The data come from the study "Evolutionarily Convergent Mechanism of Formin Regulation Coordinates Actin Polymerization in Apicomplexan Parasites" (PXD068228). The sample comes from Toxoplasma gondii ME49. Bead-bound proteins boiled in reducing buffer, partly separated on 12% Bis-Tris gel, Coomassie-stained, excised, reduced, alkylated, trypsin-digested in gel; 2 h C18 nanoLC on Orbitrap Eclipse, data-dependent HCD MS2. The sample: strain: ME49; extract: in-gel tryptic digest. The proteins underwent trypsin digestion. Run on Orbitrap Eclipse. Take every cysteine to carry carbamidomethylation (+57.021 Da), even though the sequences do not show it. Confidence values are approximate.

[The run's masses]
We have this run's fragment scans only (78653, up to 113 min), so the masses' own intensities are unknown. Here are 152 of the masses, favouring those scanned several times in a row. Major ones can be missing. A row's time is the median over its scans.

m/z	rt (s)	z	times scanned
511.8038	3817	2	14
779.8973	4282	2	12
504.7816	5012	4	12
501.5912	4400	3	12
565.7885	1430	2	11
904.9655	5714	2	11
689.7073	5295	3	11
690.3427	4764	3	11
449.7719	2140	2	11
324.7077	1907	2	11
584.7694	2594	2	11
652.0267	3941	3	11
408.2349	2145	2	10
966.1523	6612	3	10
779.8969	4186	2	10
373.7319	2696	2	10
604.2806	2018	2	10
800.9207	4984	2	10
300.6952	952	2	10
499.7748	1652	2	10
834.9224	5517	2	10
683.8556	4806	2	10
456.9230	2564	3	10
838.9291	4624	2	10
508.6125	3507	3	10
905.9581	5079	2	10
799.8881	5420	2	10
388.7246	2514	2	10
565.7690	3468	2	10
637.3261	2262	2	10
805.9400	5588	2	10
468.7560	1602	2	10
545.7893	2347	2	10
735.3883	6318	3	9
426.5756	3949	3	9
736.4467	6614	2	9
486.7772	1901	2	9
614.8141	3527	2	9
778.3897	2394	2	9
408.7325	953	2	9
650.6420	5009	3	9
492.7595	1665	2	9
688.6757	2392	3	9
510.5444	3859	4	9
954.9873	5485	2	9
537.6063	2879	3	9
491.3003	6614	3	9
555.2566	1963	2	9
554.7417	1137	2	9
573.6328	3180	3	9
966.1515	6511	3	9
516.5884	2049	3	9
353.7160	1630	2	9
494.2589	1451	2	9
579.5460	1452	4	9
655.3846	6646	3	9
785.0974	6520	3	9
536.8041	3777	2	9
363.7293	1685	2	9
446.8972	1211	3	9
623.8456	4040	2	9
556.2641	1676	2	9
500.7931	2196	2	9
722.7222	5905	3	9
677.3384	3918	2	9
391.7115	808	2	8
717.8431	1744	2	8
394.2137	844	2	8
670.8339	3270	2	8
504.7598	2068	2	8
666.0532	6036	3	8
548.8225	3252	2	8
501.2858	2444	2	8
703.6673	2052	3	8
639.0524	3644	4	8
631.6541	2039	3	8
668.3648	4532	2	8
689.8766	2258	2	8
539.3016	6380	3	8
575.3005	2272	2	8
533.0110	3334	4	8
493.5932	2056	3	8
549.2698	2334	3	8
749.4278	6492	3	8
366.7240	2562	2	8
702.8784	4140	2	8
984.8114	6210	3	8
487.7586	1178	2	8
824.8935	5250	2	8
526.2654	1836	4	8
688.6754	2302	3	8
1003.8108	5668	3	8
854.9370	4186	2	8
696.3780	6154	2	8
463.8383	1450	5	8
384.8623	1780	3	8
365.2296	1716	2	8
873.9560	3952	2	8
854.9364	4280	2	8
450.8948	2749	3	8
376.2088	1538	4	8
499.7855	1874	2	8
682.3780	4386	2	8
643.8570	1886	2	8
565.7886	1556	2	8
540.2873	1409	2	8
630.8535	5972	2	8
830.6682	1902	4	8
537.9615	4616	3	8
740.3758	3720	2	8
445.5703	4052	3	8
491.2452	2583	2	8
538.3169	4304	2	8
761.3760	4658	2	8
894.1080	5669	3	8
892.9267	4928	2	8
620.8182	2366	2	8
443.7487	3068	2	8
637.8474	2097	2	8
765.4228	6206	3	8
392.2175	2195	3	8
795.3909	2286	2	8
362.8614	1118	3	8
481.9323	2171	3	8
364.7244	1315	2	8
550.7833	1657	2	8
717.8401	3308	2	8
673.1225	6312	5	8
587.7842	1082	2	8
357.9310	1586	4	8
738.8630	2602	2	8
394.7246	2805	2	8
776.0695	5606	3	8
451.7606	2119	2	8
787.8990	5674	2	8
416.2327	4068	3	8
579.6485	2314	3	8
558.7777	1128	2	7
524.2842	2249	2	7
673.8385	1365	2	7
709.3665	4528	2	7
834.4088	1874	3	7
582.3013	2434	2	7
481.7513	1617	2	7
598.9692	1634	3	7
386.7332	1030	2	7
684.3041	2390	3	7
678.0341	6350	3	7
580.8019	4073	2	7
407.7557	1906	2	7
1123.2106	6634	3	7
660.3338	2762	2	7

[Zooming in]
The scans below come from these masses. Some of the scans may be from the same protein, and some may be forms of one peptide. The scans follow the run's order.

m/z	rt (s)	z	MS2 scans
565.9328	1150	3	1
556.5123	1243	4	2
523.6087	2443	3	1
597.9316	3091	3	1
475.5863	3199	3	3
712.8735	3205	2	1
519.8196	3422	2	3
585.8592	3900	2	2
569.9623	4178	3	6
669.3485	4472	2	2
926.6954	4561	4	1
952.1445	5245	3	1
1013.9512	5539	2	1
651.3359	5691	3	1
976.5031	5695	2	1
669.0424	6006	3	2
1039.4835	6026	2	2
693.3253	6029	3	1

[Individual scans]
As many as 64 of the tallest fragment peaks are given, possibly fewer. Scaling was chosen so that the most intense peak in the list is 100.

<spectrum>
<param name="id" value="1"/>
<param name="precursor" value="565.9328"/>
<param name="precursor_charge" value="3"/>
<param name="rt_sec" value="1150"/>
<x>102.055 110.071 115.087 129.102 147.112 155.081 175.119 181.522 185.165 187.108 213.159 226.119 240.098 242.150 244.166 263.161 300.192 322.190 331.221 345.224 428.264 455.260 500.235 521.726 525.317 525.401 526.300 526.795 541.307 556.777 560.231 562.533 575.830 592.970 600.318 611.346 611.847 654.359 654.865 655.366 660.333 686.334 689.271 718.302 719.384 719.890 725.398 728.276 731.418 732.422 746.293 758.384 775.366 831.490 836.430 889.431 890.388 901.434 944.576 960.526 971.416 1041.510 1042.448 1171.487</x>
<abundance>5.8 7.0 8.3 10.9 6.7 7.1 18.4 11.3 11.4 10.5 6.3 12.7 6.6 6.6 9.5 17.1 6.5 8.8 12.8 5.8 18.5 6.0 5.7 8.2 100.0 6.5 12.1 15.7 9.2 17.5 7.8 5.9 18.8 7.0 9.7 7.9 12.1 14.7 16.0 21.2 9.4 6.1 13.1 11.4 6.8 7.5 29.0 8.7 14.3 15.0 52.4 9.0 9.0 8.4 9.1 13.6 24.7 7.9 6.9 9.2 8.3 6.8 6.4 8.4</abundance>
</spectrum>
Ion assignments: y1 +R at 175.119, y4 +PVG at 428.264, y5 +P at 525.317, y5 2+ at 263.161, y6 +E at 654.359, y7 +A at 725.398, b5 at 560.231, b6 +E at 689.271, b7 +G at 746.293, b10 +PQA at 1042.448, b10 2+ at 521.726, b11 +E at 1171.487, y8-NH3 at 836.430, b7-H2O at 728.276, a7 at 718.302, imm. E at 102.055
Putative peptide: GRDACEGPQAEPPVGR 99%
Protein: histone acetyltransferase (GCN5B, S8F3V2)

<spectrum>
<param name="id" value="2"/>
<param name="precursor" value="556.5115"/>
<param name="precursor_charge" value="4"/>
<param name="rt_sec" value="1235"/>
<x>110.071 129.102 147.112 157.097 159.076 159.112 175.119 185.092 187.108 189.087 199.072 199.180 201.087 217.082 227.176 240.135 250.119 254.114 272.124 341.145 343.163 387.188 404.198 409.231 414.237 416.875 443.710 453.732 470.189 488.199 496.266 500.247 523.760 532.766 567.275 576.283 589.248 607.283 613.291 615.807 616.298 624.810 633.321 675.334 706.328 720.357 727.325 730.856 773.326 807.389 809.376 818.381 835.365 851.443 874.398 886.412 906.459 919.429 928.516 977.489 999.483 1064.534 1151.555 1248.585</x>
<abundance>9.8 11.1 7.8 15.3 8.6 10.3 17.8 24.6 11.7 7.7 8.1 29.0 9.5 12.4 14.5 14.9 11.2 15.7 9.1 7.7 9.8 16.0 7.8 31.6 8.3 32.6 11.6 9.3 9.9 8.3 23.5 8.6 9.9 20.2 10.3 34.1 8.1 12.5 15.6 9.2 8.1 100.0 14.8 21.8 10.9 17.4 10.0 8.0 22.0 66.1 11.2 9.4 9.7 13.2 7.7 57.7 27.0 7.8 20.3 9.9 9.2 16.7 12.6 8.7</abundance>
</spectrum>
Ion assignments: y1 +R at 175.119, y3 +PH at 409.231, y4 +S at 496.266, y5 +H at 633.321, y6 +S at 720.357, y7 +S at 807.389, y7 2+ at 404.198, y8 +V at 906.459, y8 2+ at 453.732, y9 +A at 977.489, y10 +S at 1064.534, y10 2+ at 532.766, y11 +S at 1151.555, y11 2+ at 576.283, y12 2+ +P at 624.810, y12 3+ at 416.875, y13 2+ +T at 675.334, b2 +VS at 187.108, b4 +AE at 387.188, y5-NH3 at 616.298, y10-H2O 2+ at 523.760, y11-H2O 2+ at 567.275, y12-H2O 2+ at 615.807, y14-H2O 2+ at 730.856, y16-NH3 2+ at 818.381, b3-H2O at 240.135, b8-H2O at 727.325, a2 at 159.112, int(PS-CO) at 157.097, int(SA) at 159.076, int(PS) at 185.092, int(SE-CO) at 189.087, int(SE-H2O) at 199.072, int(AE) at 201.087, int(SE) at 217.082, int(PSS-H2O) at 254.114, int(PSS) at 272.124, int(PSSA) at 343.163, int(PSSSE) at 488.199, int(PSSSET) at 589.248, imm. H at 110.071
Putative peptide: VSAEPSSSETPSSAVSSHSPHR 99%
Protein: histone acetyltransferase (GCN5B, S8F3V2)

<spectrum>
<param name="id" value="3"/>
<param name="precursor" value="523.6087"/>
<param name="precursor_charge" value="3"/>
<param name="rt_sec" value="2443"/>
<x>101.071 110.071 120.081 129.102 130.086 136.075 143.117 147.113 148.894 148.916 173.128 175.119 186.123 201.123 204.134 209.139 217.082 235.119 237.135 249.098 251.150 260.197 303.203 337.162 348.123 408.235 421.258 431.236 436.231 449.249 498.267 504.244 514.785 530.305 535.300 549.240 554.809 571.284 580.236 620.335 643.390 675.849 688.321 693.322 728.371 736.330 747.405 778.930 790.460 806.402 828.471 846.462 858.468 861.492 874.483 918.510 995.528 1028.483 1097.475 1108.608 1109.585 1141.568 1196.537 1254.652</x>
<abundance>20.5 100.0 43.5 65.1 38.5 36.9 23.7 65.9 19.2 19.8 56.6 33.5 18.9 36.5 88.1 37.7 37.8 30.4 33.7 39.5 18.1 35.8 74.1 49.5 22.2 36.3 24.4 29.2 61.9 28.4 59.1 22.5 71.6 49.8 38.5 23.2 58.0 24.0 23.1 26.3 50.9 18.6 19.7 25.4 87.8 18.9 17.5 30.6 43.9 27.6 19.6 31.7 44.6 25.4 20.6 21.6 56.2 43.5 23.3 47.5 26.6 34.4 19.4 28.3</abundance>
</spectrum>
Ion assignments: y1 +K at 147.113, y2 +I at 260.197, y7 at 858.468, y8 +H at 995.528, y8 2+ at 498.267, y9 +L at 1108.608, y9 2+ at 554.809, y10 2+ +M at 620.335, y12 2+ +SE at 728.371, b2 +LS at 201.123, y1-H2O at 129.102, y1-NH3 at 130.086, y11-H2O 2+ at 675.849, a2 at 173.128, int(SEM) at 348.123, imm. Q at 101.071, imm. H at 110.071
Putative peptide: LSEMLHDQQQVIK 99%
Protein: histone acetyltransferase (GCN5B, S8F3V2)

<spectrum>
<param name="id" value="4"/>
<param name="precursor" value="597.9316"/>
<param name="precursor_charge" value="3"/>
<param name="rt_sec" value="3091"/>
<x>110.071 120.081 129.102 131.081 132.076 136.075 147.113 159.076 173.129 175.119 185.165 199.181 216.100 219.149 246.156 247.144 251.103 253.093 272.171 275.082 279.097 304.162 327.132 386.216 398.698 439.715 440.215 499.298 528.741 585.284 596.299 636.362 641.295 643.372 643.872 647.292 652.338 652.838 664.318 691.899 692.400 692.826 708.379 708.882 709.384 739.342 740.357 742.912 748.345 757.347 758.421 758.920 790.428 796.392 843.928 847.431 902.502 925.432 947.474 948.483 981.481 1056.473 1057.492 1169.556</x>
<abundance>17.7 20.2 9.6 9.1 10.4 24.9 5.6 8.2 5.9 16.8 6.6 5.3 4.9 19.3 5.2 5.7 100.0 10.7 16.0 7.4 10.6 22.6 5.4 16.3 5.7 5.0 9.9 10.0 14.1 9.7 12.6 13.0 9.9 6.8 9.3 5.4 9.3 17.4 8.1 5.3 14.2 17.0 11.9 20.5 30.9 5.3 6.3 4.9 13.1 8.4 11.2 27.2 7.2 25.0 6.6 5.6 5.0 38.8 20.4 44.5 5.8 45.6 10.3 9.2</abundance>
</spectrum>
Ion assignments: y1 +R at 175.119, y2 +P at 272.171, y3 +N at 386.216, y4 +I at 499.298, y5 +H at 636.362, y6 +C at 796.392, y6 2+ at 398.698, y7 +E at 925.432, y8 +M at 1056.473, y8 2+ at 528.741, y9 +L at 1169.556, y9 2+ at 585.284, y11 2+ +GT at 664.318, y12 2+ +G at 692.826, y13 2+ +E at 757.347, b2 +DY at 279.097, y13-H2O 2+ at 748.345, a2 at 251.103, int(GT-CO) at 131.081, int(GT) at 159.076, int(GGT) at 216.100, imm. H at 110.071, imm. Y at 136.075
Putative peptide: DYEGGTLMECHINPR 99%
Protein: histone acetyltransferase (GCN5B, S8F3V2)

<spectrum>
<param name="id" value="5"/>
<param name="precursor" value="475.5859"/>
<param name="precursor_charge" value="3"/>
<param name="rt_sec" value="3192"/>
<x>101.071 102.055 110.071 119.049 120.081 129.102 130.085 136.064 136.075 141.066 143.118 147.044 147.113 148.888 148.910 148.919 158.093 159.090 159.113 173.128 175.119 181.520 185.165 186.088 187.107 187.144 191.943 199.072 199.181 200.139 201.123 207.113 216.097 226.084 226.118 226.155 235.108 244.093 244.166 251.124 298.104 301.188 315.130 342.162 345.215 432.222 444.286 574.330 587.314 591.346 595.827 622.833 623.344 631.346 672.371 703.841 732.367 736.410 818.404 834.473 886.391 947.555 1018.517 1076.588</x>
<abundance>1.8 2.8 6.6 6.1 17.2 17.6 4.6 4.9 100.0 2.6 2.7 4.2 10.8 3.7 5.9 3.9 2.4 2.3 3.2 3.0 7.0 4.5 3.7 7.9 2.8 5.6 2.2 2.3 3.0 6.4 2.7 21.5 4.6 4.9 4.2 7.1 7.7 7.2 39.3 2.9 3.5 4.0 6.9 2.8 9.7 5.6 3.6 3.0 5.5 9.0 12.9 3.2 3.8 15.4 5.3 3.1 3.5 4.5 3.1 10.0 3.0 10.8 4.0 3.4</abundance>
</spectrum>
Ion assignments: y1 +K at 147.113, y2 +P at 244.166, y3 +T at 345.215, y4 +V at 444.286, y5 +F at 591.346, y7 +DK at 834.473, y8 +L at 947.555, y9 +E at 1076.588, y10 2+ +N at 595.827, y11 2+ +A at 631.346, b2 +YA at 235.108, y1-H2O at 129.102, y1-NH3 at 130.085, y2-H2O at 226.155, y5-NH3 at 574.330, y10-NH3 2+ at 587.314, y11-NH3 2+ at 622.833, a2 at 207.113, int(AN-CO) at 158.093, int(VT-CO) at 173.128, int(AN) at 186.088, int(VT) at 201.123, int(NE-CO) at 216.097, int(NE-H2O) at 226.084, int(NE) at 244.093, int(ANE) at 315.130, imm. E at 102.055, imm. F at 120.081, imm. Y at 136.075
Putative peptide: YANELDKFVTPK 99%
Protein: histone acetyltransferase (GCN5B, S8F3V2)

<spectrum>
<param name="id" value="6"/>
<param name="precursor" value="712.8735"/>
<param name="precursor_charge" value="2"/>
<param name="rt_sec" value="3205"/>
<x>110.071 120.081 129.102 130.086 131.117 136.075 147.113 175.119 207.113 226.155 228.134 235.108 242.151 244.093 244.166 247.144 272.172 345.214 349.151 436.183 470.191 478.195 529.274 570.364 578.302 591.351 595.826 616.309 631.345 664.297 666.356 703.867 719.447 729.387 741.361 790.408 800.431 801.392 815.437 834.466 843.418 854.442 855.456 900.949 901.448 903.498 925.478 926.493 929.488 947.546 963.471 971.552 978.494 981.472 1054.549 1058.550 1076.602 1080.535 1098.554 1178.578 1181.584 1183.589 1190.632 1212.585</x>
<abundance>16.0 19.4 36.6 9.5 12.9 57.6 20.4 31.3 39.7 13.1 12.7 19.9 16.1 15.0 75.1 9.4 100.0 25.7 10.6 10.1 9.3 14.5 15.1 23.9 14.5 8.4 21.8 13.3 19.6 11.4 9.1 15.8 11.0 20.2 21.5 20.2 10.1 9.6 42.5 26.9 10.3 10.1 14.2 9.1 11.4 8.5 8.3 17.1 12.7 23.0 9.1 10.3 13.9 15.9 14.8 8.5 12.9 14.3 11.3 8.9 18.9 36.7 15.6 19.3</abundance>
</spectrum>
The same neutral mass as scan 5, at another charge and at about the same time. The peaks in common include scan 5's y1, y2, y3, y5, y7, y9, y10 2+ and y11 2+.
Ion assignments: y1 +K at 147.113, y2 +P at 244.166, y3 +T at 345.214, y5 +FV at 591.351, y6 +K at 719.447, y7 +D at 834.466, y9 +EL at 1076.602, y10 +N at 1190.632, y10 2+ at 595.826, y11 2+ +A at 631.345, b2 +YA at 235.108, b3 +N at 349.151, b4 +E at 478.195, b8 at 981.472, b9 +V at 1080.535, b10 +T at 1181.584, y1-H2O at 129.102, y1-NH3 at 130.086, y2-H2O at 226.155, a2 at 207.113, precursor-H2O 2+ at 703.867, int(NE) at 244.093, int(FV) at 247.144, imm. F at 120.081, imm. Y at 136.075
Putative peptide: YANELDKFVTPK 99%
Protein: histone acetyltransferase (GCN5B, S8F3V2)

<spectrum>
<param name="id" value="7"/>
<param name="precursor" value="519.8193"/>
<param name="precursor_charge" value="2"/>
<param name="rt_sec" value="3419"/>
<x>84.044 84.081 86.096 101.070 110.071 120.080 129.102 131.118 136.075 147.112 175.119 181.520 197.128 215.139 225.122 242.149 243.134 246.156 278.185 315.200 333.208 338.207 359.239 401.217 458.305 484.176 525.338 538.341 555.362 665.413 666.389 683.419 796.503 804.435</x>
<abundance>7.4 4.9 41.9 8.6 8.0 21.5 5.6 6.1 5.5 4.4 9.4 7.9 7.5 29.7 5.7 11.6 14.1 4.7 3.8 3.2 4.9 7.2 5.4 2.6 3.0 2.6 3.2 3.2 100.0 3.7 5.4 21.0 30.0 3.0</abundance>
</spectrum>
Ion assignments: y1 +R at 175.119, y2 +A at 246.156, y3 +L at 359.239, y4 +V at 458.305, y5 +P at 555.362, y5 2+ at 278.185, y6 +Q at 683.419, y7 +L at 796.503, b2 +EI at 243.134, y6-NH3 at 666.389, b2-H2O at 225.122, b3-H2O at 338.207, a2 at 215.139, int(PV) at 197.128, int(LQ) at 242.149, imm. E-H2O at 84.044, imm. L/I at 86.096, imm. Q at 101.070
Putative peptide: EILQPVLAR 99%
Protein: histone acetyltransferase (GCN5B, S8F3V2)

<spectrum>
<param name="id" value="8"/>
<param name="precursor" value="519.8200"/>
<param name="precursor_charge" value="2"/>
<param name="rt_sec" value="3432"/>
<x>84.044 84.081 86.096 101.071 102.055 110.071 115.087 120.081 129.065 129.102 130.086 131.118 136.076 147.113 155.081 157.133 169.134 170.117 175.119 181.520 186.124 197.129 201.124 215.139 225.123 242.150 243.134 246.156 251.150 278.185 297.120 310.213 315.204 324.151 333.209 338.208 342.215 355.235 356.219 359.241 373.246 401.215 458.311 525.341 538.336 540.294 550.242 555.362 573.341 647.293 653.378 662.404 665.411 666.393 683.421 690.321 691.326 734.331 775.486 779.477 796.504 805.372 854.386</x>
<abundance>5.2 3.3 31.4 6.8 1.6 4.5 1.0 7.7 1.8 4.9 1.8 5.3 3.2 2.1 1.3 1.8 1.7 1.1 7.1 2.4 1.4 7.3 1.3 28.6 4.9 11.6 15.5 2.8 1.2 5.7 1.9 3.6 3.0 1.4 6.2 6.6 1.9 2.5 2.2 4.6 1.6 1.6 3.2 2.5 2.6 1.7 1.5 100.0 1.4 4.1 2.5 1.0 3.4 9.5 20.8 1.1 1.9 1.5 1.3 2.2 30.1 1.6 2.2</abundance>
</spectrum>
The same precursor as scan 7 and at about the same time. The peaks in common include that scan's y1, y2, y3, y4, y5, y5 2+, y6 and y7.
Ion assignments: y1 +R at 175.119, y2 +A at 246.156, y3 +L at 359.241, y4 +V at 458.311, y5 +P at 555.362, y5 2+ at 278.185, y6 +Q at 683.421, y6 2+ at 342.215, y7 +L at 796.504, b2 +EI at 243.134, b3 +L at 356.219, y5-NH3 at 538.336, y6-NH3 at 666.393, y7-NH3 at 779.477, b2-H2O at 225.123, b3-H2O at 338.208, a1 at 102.055, a2 at 215.139, int(PV-CO) at 169.134, int(PV) at 197.129, int(LQ) at 242.150, int(PVL) at 310.213, int(ILQ) at 355.235, imm. E-H2O at 84.044, imm. L/I at 86.096, imm. Q at 101.071
Putative peptide: EILQPVLAR 99%
Protein: histone acetyltransferase (GCN5B, S8F3V2)

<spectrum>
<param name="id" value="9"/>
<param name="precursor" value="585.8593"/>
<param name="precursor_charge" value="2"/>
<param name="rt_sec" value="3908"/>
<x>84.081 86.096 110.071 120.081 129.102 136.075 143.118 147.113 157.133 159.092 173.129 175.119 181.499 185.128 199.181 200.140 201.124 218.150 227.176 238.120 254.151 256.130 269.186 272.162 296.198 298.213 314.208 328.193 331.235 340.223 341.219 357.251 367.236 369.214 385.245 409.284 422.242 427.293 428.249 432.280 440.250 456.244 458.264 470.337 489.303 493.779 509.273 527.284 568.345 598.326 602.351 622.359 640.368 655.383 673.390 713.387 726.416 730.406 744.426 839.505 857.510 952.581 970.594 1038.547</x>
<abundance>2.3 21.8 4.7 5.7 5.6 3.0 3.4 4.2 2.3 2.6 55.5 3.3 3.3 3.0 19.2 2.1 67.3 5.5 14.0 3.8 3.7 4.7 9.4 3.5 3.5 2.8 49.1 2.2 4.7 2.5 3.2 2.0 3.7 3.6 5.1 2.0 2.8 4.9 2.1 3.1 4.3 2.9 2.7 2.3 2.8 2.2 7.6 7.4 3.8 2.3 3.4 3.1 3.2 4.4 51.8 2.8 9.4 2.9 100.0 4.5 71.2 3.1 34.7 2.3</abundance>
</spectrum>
Ion assignments: y1 +K at 147.113, y2 +A at 218.150, y3 +I at 331.235, y4 +T at 432.280, y5 +G at 489.303, y7 +SP at 673.390, y8 +A at 744.426, y9 +L at 857.510, y10 +L at 970.594, b2 +SL at 201.124, b3 +L at 314.208, b4 +L at 427.293, y1-H2O at 129.102, y2-H2O at 200.140, y6-H2O at 568.345, y7-H2O at 655.383, y7-H2O 2+ at 328.193, y8-H2O at 726.416, y9-H2O at 839.505, y10-H2O at 952.581, b3-H2O at 296.198, b4-H2O at 409.284, a2 at 173.129, int(LA-CO) at 157.133, int(LA) at 185.128, int(LL-CO) at 199.181, int(LL) at 227.176, int(ASP-H2O) at 238.120, int(LAS-H2O) at 254.151, int(ASP) at 256.130, int(LAS) at 272.162, int(LLA) at 298.213, int(LASP) at 369.214, int(LLAS) at 385.245, int(PGTIA) at 440.250, imm. K-NH3 at 84.081, imm. L/I at 86.096
Putative peptide: SLLLASPGTIAK 99%
Protein: histone acetyltransferase (GCN5B, S8F3V2)

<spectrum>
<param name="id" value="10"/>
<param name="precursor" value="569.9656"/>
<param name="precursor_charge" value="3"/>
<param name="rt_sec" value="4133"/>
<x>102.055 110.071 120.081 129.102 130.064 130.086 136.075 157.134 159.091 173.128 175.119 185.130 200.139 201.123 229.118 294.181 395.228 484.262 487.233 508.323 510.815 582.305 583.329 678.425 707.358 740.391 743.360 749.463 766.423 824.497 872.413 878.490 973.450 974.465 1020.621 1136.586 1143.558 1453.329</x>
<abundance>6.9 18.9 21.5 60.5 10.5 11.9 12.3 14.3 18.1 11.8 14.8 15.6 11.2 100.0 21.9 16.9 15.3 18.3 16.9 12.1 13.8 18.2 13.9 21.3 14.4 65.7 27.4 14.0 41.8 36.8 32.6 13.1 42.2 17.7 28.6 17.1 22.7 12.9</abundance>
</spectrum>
Ion assignments: y2 +FK at 294.181, y3 +T at 395.228, y4 +I at 508.323, y6 +GL at 678.425, y7 +A at 749.463, y8 +E at 878.490, y10 +EE at 1136.586, y14 2+ at 740.391, b2 +DL at 229.118, y1-H2O at 129.102, y1-NH3 at 130.086, a2 at 201.123, imm. E at 102.055, imm. F at 120.081
Putative peptide: DLGSAKEEEAGLITFK 99%
Protein: histone acetyltransferase (GCN5B, S8F3V2)

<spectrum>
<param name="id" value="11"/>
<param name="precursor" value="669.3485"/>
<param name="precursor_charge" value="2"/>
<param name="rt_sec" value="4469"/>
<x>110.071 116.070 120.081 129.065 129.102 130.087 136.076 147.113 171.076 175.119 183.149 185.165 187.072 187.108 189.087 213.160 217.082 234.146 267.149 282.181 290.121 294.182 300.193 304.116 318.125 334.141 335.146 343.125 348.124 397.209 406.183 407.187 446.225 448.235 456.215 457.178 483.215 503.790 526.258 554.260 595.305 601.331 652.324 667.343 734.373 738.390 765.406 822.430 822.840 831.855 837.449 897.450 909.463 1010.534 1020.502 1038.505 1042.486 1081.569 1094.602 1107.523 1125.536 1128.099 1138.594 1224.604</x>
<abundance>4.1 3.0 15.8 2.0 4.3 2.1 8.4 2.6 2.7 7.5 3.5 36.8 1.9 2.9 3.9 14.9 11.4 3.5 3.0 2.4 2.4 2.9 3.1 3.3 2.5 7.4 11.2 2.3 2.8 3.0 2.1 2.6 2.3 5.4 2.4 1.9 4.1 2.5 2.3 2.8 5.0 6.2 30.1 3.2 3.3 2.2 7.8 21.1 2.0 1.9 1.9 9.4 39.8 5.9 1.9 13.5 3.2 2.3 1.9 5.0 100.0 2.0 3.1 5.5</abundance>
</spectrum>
Ion assignments: y1 +R at 175.119, y3 +LC at 448.235, y4 +F at 595.305, y5 +G at 652.324, y6 +L at 765.406, y7 +G at 822.430, y8 +S at 909.463, y9 +E at 1038.505, y10 +S at 1125.536, y11 +V at 1224.604, b2 +LV at 213.160, b3 +S at 300.193, y2-NH3 at 318.125, y8-H2O 2+ at 446.225, y9-H2O at 1020.502, y10-H2O at 1107.523, b3-H2O at 282.181, a2 at 185.165, int(VS) at 187.108, int(SE-CO) at 189.087, int(SE) at 217.082, int(SES) at 304.116, imm. F at 120.081
Putative peptide: LVSESGLGFLCR 99%
Protein: histone acetyltransferase (GCN5B, S8F3V2)

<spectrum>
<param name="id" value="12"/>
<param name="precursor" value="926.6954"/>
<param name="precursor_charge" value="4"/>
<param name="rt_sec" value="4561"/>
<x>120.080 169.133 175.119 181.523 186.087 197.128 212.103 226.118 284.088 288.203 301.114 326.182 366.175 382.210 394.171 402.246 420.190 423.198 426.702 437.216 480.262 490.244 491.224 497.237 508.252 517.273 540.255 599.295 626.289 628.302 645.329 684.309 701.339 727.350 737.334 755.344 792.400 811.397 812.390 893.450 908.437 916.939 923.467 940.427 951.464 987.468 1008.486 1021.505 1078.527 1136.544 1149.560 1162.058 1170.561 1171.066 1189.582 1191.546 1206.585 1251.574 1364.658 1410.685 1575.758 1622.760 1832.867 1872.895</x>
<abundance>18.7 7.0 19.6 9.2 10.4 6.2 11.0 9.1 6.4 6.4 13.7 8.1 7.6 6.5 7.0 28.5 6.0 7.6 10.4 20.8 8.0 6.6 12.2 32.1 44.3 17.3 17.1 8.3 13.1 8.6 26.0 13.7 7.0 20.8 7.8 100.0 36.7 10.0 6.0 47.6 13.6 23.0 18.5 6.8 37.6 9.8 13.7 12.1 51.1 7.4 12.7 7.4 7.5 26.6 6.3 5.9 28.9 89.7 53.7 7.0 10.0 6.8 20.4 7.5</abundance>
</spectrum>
Ion assignments: y1 +R at 175.119, y2 +L at 288.203, y3 +N at 402.246, y4 +D at 517.273, y5 +Q at 645.329, y6 +F at 792.400, y7 +T at 893.450, y8 +Q at 1021.505, y9 +G at 1078.527, y10 +A at 1149.560, y11 +G at 1206.585, y13 +GF at 1410.685, y16 2+ +PGG at 811.397, y19 +PGG at 1832.867, y19 2+ at 916.939, y25 2+ at 1170.561, b5 at 540.255, b7 +SG at 684.309, b8 +A at 755.344, b9 2+ +P at 426.702, b10 +V at 951.464, b11 +G at 1008.486, b12 +Q at 1136.544, b13 +D at 1251.574, b13 2+ at 626.289, b14 +L at 1364.658, b17 +PGG at 1575.758, y5-NH3 at 628.302, y25-NH3 2+ at 1162.058, b8-H2O at 737.334, a8 at 727.350, a10 at 923.467, int(PV-CO) at 169.133, int(GQ) at 186.087, int(PV) at 197.128, int(PN) at 212.103, int(PQ) at 226.118, int(GQD) at 301.114, int(PGGPG) at 366.175, int(PVGQ) at 382.210, int(PGGPGG) at 423.198, int(PGGPQ) at 437.216, int(PVGQD) at 497.237, int(PGGPQA) at 508.252, imm. F at 120.080
Putative peptide: RGPNDSGAPVGQDLPGGPQAPGGPGGGFGAGQTFQDNLR 99%
Protein: histone acetyltransferase (GCN5B, S8F3V2)

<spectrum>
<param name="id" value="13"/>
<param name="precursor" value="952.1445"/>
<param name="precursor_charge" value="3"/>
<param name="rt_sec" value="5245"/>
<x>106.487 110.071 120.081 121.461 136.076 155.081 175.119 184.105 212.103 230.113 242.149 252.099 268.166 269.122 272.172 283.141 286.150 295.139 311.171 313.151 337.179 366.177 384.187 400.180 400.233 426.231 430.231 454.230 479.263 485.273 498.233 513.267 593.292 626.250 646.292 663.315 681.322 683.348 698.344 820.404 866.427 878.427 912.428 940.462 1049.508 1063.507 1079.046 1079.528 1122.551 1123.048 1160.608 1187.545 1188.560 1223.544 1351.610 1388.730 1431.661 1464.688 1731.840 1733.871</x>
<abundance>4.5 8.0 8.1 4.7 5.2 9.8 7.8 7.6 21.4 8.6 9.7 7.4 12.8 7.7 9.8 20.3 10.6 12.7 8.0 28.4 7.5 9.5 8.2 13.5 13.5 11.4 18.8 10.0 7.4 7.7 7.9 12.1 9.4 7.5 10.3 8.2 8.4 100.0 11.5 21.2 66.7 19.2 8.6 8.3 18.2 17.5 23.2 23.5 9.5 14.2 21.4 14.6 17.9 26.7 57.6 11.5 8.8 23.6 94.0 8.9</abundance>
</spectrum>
Ion assignments: y1 +R at 175.119, y2 +P at 272.172, y4 +GA at 400.233, y7 +PGE at 683.348, y8 +H at 820.404, y10 +GW at 1063.507, y11 +C at 1223.544, y12 +Q at 1351.610, y13 +L at 1464.688, y16 +PGL at 1731.840, y16 2+ at 866.427, y20 2+ at 1079.046, y21 2+ +S at 1122.551, b2 +NP at 212.103, b3 +G at 269.122, b5 +QT at 498.233, b7 +LS at 698.344, b3-NH3 at 252.099, b7-NH3 at 681.322, a2 at 184.105, int(PG) at 155.081, int(QT) at 230.113, int(QI) at 242.149, int(IPG) at 268.166, int(PGQ) at 283.141, int(PSQ-H2O) at 295.139, int(PSQ) at 313.151, int(PGQT) at 384.187, int(SPSQ) at 400.180, int(QTLS) at 430.231, imm. H at 110.071, y21 2+ iso1 at 1123.048
Putative peptide: NPGQTLSPSQIPGLLQCGWHPGEGAPR 99%
Protein: histone acetyltransferase (GCN5B, S8F3V2)

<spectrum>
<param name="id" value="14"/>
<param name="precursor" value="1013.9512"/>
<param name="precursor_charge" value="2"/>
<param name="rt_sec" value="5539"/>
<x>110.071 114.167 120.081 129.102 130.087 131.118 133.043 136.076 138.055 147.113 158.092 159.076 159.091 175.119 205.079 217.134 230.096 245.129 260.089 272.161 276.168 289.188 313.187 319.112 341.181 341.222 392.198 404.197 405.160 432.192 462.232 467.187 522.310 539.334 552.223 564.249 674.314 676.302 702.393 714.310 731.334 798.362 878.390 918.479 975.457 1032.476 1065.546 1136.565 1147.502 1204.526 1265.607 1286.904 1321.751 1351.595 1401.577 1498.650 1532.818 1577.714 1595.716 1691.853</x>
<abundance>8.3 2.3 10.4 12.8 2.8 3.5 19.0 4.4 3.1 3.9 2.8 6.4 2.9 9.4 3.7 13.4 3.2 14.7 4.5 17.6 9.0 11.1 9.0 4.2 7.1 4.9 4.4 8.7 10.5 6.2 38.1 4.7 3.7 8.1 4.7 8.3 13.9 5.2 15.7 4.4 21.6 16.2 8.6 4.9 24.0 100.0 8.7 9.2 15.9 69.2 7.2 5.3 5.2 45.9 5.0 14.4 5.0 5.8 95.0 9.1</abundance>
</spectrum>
Ion assignments: y1 +R at 175.119, y2 +T at 276.168, y4 +GE at 462.232, y6 +PD at 674.314, y7 +G at 731.334, y9 +PF at 975.457, y10 +G at 1032.476, y11 +D at 1147.502, y12 +G at 1204.526, y13 +F at 1351.595, y14 +F at 1498.650, y15 +P at 1595.716, y15 2+ at 798.362, b2 +TG at 159.076, b3 +L at 272.161, b4 +C at 432.192, y1-NH3 at 158.092, y7-NH3 at 714.310, y15-H2O at 1577.714, a4 at 404.197, int(PF-CO) at 217.134, int(PF) at 245.129, int(PFF) at 392.198, int(CPF) at 405.160, int(PFFGD) at 564.249, imm. F at 120.081, imm. C(cam) at 133.043
Putative peptide: TGLCPFFGDGPFGPDGETR 99%
Protein: histone acetyltransferase (GCN5B, S8F3V2)

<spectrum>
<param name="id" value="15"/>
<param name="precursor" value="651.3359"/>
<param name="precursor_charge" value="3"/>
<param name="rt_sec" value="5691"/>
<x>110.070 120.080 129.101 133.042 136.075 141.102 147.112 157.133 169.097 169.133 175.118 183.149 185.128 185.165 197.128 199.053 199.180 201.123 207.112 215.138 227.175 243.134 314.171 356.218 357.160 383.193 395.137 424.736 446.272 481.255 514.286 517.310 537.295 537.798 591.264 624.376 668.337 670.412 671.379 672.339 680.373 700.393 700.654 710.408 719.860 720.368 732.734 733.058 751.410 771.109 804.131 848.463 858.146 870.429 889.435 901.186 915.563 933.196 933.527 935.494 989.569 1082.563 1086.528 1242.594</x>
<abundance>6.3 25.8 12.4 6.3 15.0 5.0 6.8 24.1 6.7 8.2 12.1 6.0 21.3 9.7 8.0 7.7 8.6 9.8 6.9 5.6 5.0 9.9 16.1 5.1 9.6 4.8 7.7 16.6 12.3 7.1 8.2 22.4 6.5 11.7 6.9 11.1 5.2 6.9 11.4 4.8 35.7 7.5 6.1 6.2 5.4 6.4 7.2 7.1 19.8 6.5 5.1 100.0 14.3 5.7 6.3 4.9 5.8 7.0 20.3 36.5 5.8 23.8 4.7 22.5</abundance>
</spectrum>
Ion assignments: y1 +R at 175.118, y4 +ASL at 446.272, y5 +A at 517.310, y6 +Y at 680.373, y7 +A at 751.410, y8 +P at 848.463, y8 2+ at 424.736, y9 +S at 935.494, y10 +F at 1082.563, y11 +C at 1242.594, y13 2+ +PV at 719.860, b2 +AL at 185.128, b3 +E at 314.171, b5 +LS at 514.286, b7 +PV at 710.408, b10-H2O at 1086.528, a2 at 157.133, int(PA-CO) at 141.102, int(PA) at 169.097, int(PV-CO) at 169.133, int(PV) at 197.128, int(LS) at 201.123, int(LE-CO) at 215.138, int(LE) at 243.134, int(LEL) at 356.218, int(PVC) at 357.160, int(CFS) at 395.137, int(PVCFS) at 591.264, imm. F at 120.080, imm. C(cam) at 133.042, imm. Y at 136.075, y13 2+ iso1 at 720.368
Putative peptide: ALELSPVCFSPAYAASLR 99%
Protein: histone acetyltransferase (GCN5B, S8F3V2)

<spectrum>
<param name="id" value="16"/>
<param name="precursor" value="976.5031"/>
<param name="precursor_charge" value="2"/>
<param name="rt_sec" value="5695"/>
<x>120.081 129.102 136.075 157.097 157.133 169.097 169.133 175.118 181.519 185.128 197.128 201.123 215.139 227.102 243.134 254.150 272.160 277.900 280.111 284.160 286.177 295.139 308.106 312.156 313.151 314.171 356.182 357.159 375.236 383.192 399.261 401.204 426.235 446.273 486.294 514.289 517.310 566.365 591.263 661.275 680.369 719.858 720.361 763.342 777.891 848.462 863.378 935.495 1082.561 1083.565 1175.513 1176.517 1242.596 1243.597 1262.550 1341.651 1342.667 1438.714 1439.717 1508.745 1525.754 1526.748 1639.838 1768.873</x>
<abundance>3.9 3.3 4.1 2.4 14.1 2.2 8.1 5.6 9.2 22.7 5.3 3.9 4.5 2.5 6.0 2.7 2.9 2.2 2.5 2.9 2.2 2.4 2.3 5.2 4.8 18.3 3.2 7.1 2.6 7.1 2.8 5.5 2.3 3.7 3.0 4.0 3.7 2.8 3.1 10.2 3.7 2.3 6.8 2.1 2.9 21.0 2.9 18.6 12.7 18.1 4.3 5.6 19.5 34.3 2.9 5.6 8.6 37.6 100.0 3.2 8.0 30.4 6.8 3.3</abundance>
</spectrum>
The same neutral mass as scan 15, in a different charge state and at about the same time. Shared peaks include scan 15's y4, y5, y6, y8, y9, y10, y11 and y13 2+.
Ion assignments: y1 +R at 175.118, y3 +SL at 375.236, y4 +A at 446.273, y5 +A at 517.310, y6 +Y at 680.369, y8 +PA at 848.462, y9 +S at 935.495, y10 +F at 1082.561, y11 +C at 1242.596, y12 +V at 1341.651, y13 +P at 1438.714, y13 2+ at 719.858, y14 +S at 1525.754, b2 +AL at 185.128, b3 +E at 314.171, b5 +LS at 514.289, a2 at 157.133, a3 at 286.177, a5 at 486.294, int(ASL-H2O) at 254.150, int(ASL) at 272.160, int(SPV) at 284.160, int(PVC) at 357.159, int(PVCFS) at 591.263, imm. F at 120.081, imm. Y at 136.075
Putative peptide: ALELSPVCFSPAYAASLR 99%
Protein: histone acetyltransferase (GCN5B, S8F3V2)

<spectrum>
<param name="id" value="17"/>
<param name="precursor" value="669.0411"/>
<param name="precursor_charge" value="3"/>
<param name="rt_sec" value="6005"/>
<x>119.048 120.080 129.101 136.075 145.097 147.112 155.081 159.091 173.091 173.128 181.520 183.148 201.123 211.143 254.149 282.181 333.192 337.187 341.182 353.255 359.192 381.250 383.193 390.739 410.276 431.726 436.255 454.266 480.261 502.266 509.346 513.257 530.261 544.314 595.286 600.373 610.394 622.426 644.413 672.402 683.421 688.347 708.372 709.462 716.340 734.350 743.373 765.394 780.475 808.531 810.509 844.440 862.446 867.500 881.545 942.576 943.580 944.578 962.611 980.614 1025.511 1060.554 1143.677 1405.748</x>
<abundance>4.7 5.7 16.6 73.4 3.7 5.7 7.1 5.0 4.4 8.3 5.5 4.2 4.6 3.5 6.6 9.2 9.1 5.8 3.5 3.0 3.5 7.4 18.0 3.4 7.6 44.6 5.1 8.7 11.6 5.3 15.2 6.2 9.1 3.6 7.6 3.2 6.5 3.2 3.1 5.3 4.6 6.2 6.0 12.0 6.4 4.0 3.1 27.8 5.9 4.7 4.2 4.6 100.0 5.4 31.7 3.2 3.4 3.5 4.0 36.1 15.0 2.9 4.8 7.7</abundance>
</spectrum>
Ion assignments: y1 +K at 147.112, y2 +W at 333.192, y3 +F at 480.261, y4 +D at 595.286, y5 +L at 708.372, y6 +G at 765.394, y7 +P at 862.446, y7 2+ at 431.726, y8 +Y at 1025.511, y8 2+ at 513.257, y12 at 1405.748, b2 +AT at 173.091, b4 +VS at 359.192, b6 +LK at 600.373, b8 +PL at 810.509, b9 +A at 881.545, b10 +V at 980.614, b11 +Y at 1143.677, y1-H2O at 129.101, y7-H2O at 844.440, b2-H2O at 155.081, b3-H2O at 254.149, b4-H2O at 341.182, b5-H2O at 454.266, b10-H2O at 962.611, a2 at 145.097, int(TV-CO) at 173.128, int(PL-CO) at 183.148, int(TV) at 201.123, int(PL) at 211.143, int(PLA) at 282.181, int(PLAV) at 381.250, int(PGLD) at 383.193, int(KPLA) at 410.276, int(PGLDF) at 530.261, int(PLAVY) at 544.314, int(PGLDFW) at 716.340, imm. F at 120.080, imm. Y at 136.075, imm. W at 159.091
Putative peptide: ATVSLKPLAVYPGLDFWK 99%
Protein: histone acetyltransferase (GCN5B, S8F3V2)

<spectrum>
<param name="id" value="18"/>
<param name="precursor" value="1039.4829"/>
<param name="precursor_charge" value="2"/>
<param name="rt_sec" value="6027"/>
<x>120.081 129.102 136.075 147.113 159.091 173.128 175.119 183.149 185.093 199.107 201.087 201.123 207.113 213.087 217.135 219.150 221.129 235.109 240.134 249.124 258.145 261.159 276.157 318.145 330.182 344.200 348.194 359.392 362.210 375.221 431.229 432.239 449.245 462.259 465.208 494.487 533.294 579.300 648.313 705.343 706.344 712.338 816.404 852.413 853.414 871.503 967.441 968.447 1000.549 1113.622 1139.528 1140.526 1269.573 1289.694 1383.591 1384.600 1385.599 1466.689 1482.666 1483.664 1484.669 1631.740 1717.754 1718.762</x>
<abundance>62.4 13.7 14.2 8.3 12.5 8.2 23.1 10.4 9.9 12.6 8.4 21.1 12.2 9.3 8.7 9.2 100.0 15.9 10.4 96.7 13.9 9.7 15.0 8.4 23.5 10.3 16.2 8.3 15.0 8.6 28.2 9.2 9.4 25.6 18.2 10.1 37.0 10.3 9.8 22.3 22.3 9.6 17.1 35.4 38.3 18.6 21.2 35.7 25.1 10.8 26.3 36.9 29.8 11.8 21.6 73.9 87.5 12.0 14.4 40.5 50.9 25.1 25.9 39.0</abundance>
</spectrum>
Ion assignments: y1 +K at 147.113, y2 +E at 276.157, y3 +V at 375.221, y4 +S at 462.259, y5 +A at 533.294, y6 +D at 648.313, y7 +G at 705.343, y8 +F at 852.413, y9 +D at 967.441, y11 +TA at 1139.528, y13 +DE at 1383.591, y14 +V at 1482.666, b2 +TF at 249.124, b3 +L at 362.210, b4 +S at 449.245, y1-H2O at 129.102, y2-H2O at 258.145, b3-H2O at 344.200, b4-H2O at 431.229, a2 at 221.129, int(FLS-H2O) at 330.182, int(FLS) at 348.194, imm. F at 120.081, y8 iso1 at 853.414, y11 iso1 at 1140.526
Putative peptide: TFLSFVDETADFGDASVEK 99%
Protein: histone acetyltransferase (GCN5B, S8F3V2)

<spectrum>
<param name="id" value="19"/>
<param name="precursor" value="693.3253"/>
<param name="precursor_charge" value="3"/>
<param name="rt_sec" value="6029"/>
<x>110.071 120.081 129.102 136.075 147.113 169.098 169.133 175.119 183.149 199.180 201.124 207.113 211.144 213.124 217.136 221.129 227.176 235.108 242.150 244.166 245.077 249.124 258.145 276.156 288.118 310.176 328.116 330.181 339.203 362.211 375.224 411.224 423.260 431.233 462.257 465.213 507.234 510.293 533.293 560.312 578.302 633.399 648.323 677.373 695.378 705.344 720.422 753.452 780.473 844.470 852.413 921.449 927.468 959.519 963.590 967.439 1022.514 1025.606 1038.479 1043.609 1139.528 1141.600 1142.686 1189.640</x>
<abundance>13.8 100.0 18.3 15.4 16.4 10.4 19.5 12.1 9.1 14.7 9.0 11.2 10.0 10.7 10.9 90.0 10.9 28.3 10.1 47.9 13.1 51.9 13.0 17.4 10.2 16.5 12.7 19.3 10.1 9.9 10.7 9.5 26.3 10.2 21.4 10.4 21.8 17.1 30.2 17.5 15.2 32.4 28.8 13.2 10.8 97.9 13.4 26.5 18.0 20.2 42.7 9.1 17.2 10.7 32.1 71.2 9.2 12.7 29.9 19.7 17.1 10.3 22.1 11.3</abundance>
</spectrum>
Same neutral mass as scan 18, at another charge and at about the same time. The peaks in common include scan 18's y3, y4, y5, y6, y7, y8, y9 and y11.
Ion assignments: y1 +K at 147.113, y2 +E at 276.156, y3 +V at 375.224, y4 +S at 462.257, y5 +A at 533.293, y6 +D at 648.323, y7 +G at 705.344, y8 +F at 852.413, y9 +D at 967.439, y10 +A at 1038.479, y11 +T at 1139.528, b2 +TF at 249.124, b3 +L at 362.211, b6 +SFV at 695.378, y1-H2O at 129.102, y2-H2O at 258.145, b4-H2O at 431.233, b5-H2O at 578.302, b6-H2O at 677.373, b8-H2O at 921.449, a2 at 221.129, int(LS) at 201.124, int(SF-CO) at 207.113, int(SF) at 235.108, int(DE) at 245.077, int(TAD) at 288.118, imm. F at 120.081
Putative peptide: TFLSFVDETADFGDASVEK 99%
Protein: histone acetyltransferase (GCN5B, S8F3V2)

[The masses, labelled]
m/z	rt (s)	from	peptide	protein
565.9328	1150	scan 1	GRDACEGPQAEPPVGR	GCN5B
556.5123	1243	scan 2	VSAEPSSSETPSSAVSSHSPHR	GCN5B
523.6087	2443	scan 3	LSEMLHDQQQVIK	GCN5B
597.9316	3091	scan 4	DYEGGTLMECHINPR	GCN5B
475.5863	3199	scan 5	YANELDKFVTPK	GCN5B
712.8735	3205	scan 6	YANELDKFVTPK	GCN5B
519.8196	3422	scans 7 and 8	EILQPVLAR	GCN5B
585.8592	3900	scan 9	SLLLASPGTIAK	GCN5B
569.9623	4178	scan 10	DLGSAKEEEAGLITFK	GCN5B
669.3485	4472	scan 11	LVSESGLGFLCR	GCN5B
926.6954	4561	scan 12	RGPNDSGAPVGQDLPGGPQAPGGPGGGFGAGQTFQDNLR	GCN5B
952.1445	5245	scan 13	NPGQTLSPSQIPGLLQCGWHPGEGAPR	GCN5B
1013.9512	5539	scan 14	TGLCPFFGDGPFGPDGETR	GCN5B
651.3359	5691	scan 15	ALELSPVCFSPAYAASLR	GCN5B
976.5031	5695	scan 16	ALELSPVCFSPAYAASLR	GCN5B
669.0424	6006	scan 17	ATVSLKPLAVYPGLDFWK	GCN5B
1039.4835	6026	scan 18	TFLSFVDETADFGDASVEK	GCN5B
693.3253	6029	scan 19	TFLSFVDETADFGDASVEK	GCN5B

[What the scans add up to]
- Scans 1, 2, 3, 4, 5, 6, 7, 8, 9, 10, 11, 12, 13, 14, 15, 16, 17, 18 and 19: 15 peptides of histone acetyltransferase (GCN5B, S8F3V2). These scans cover residues 19-40, 233-241, 261-278, 319-334, 338-376, 416-434, 453-471, 549-560, 607-634, 772-786, 792-804, 806-823, 825-851 and 973-984 of its 1032 residues.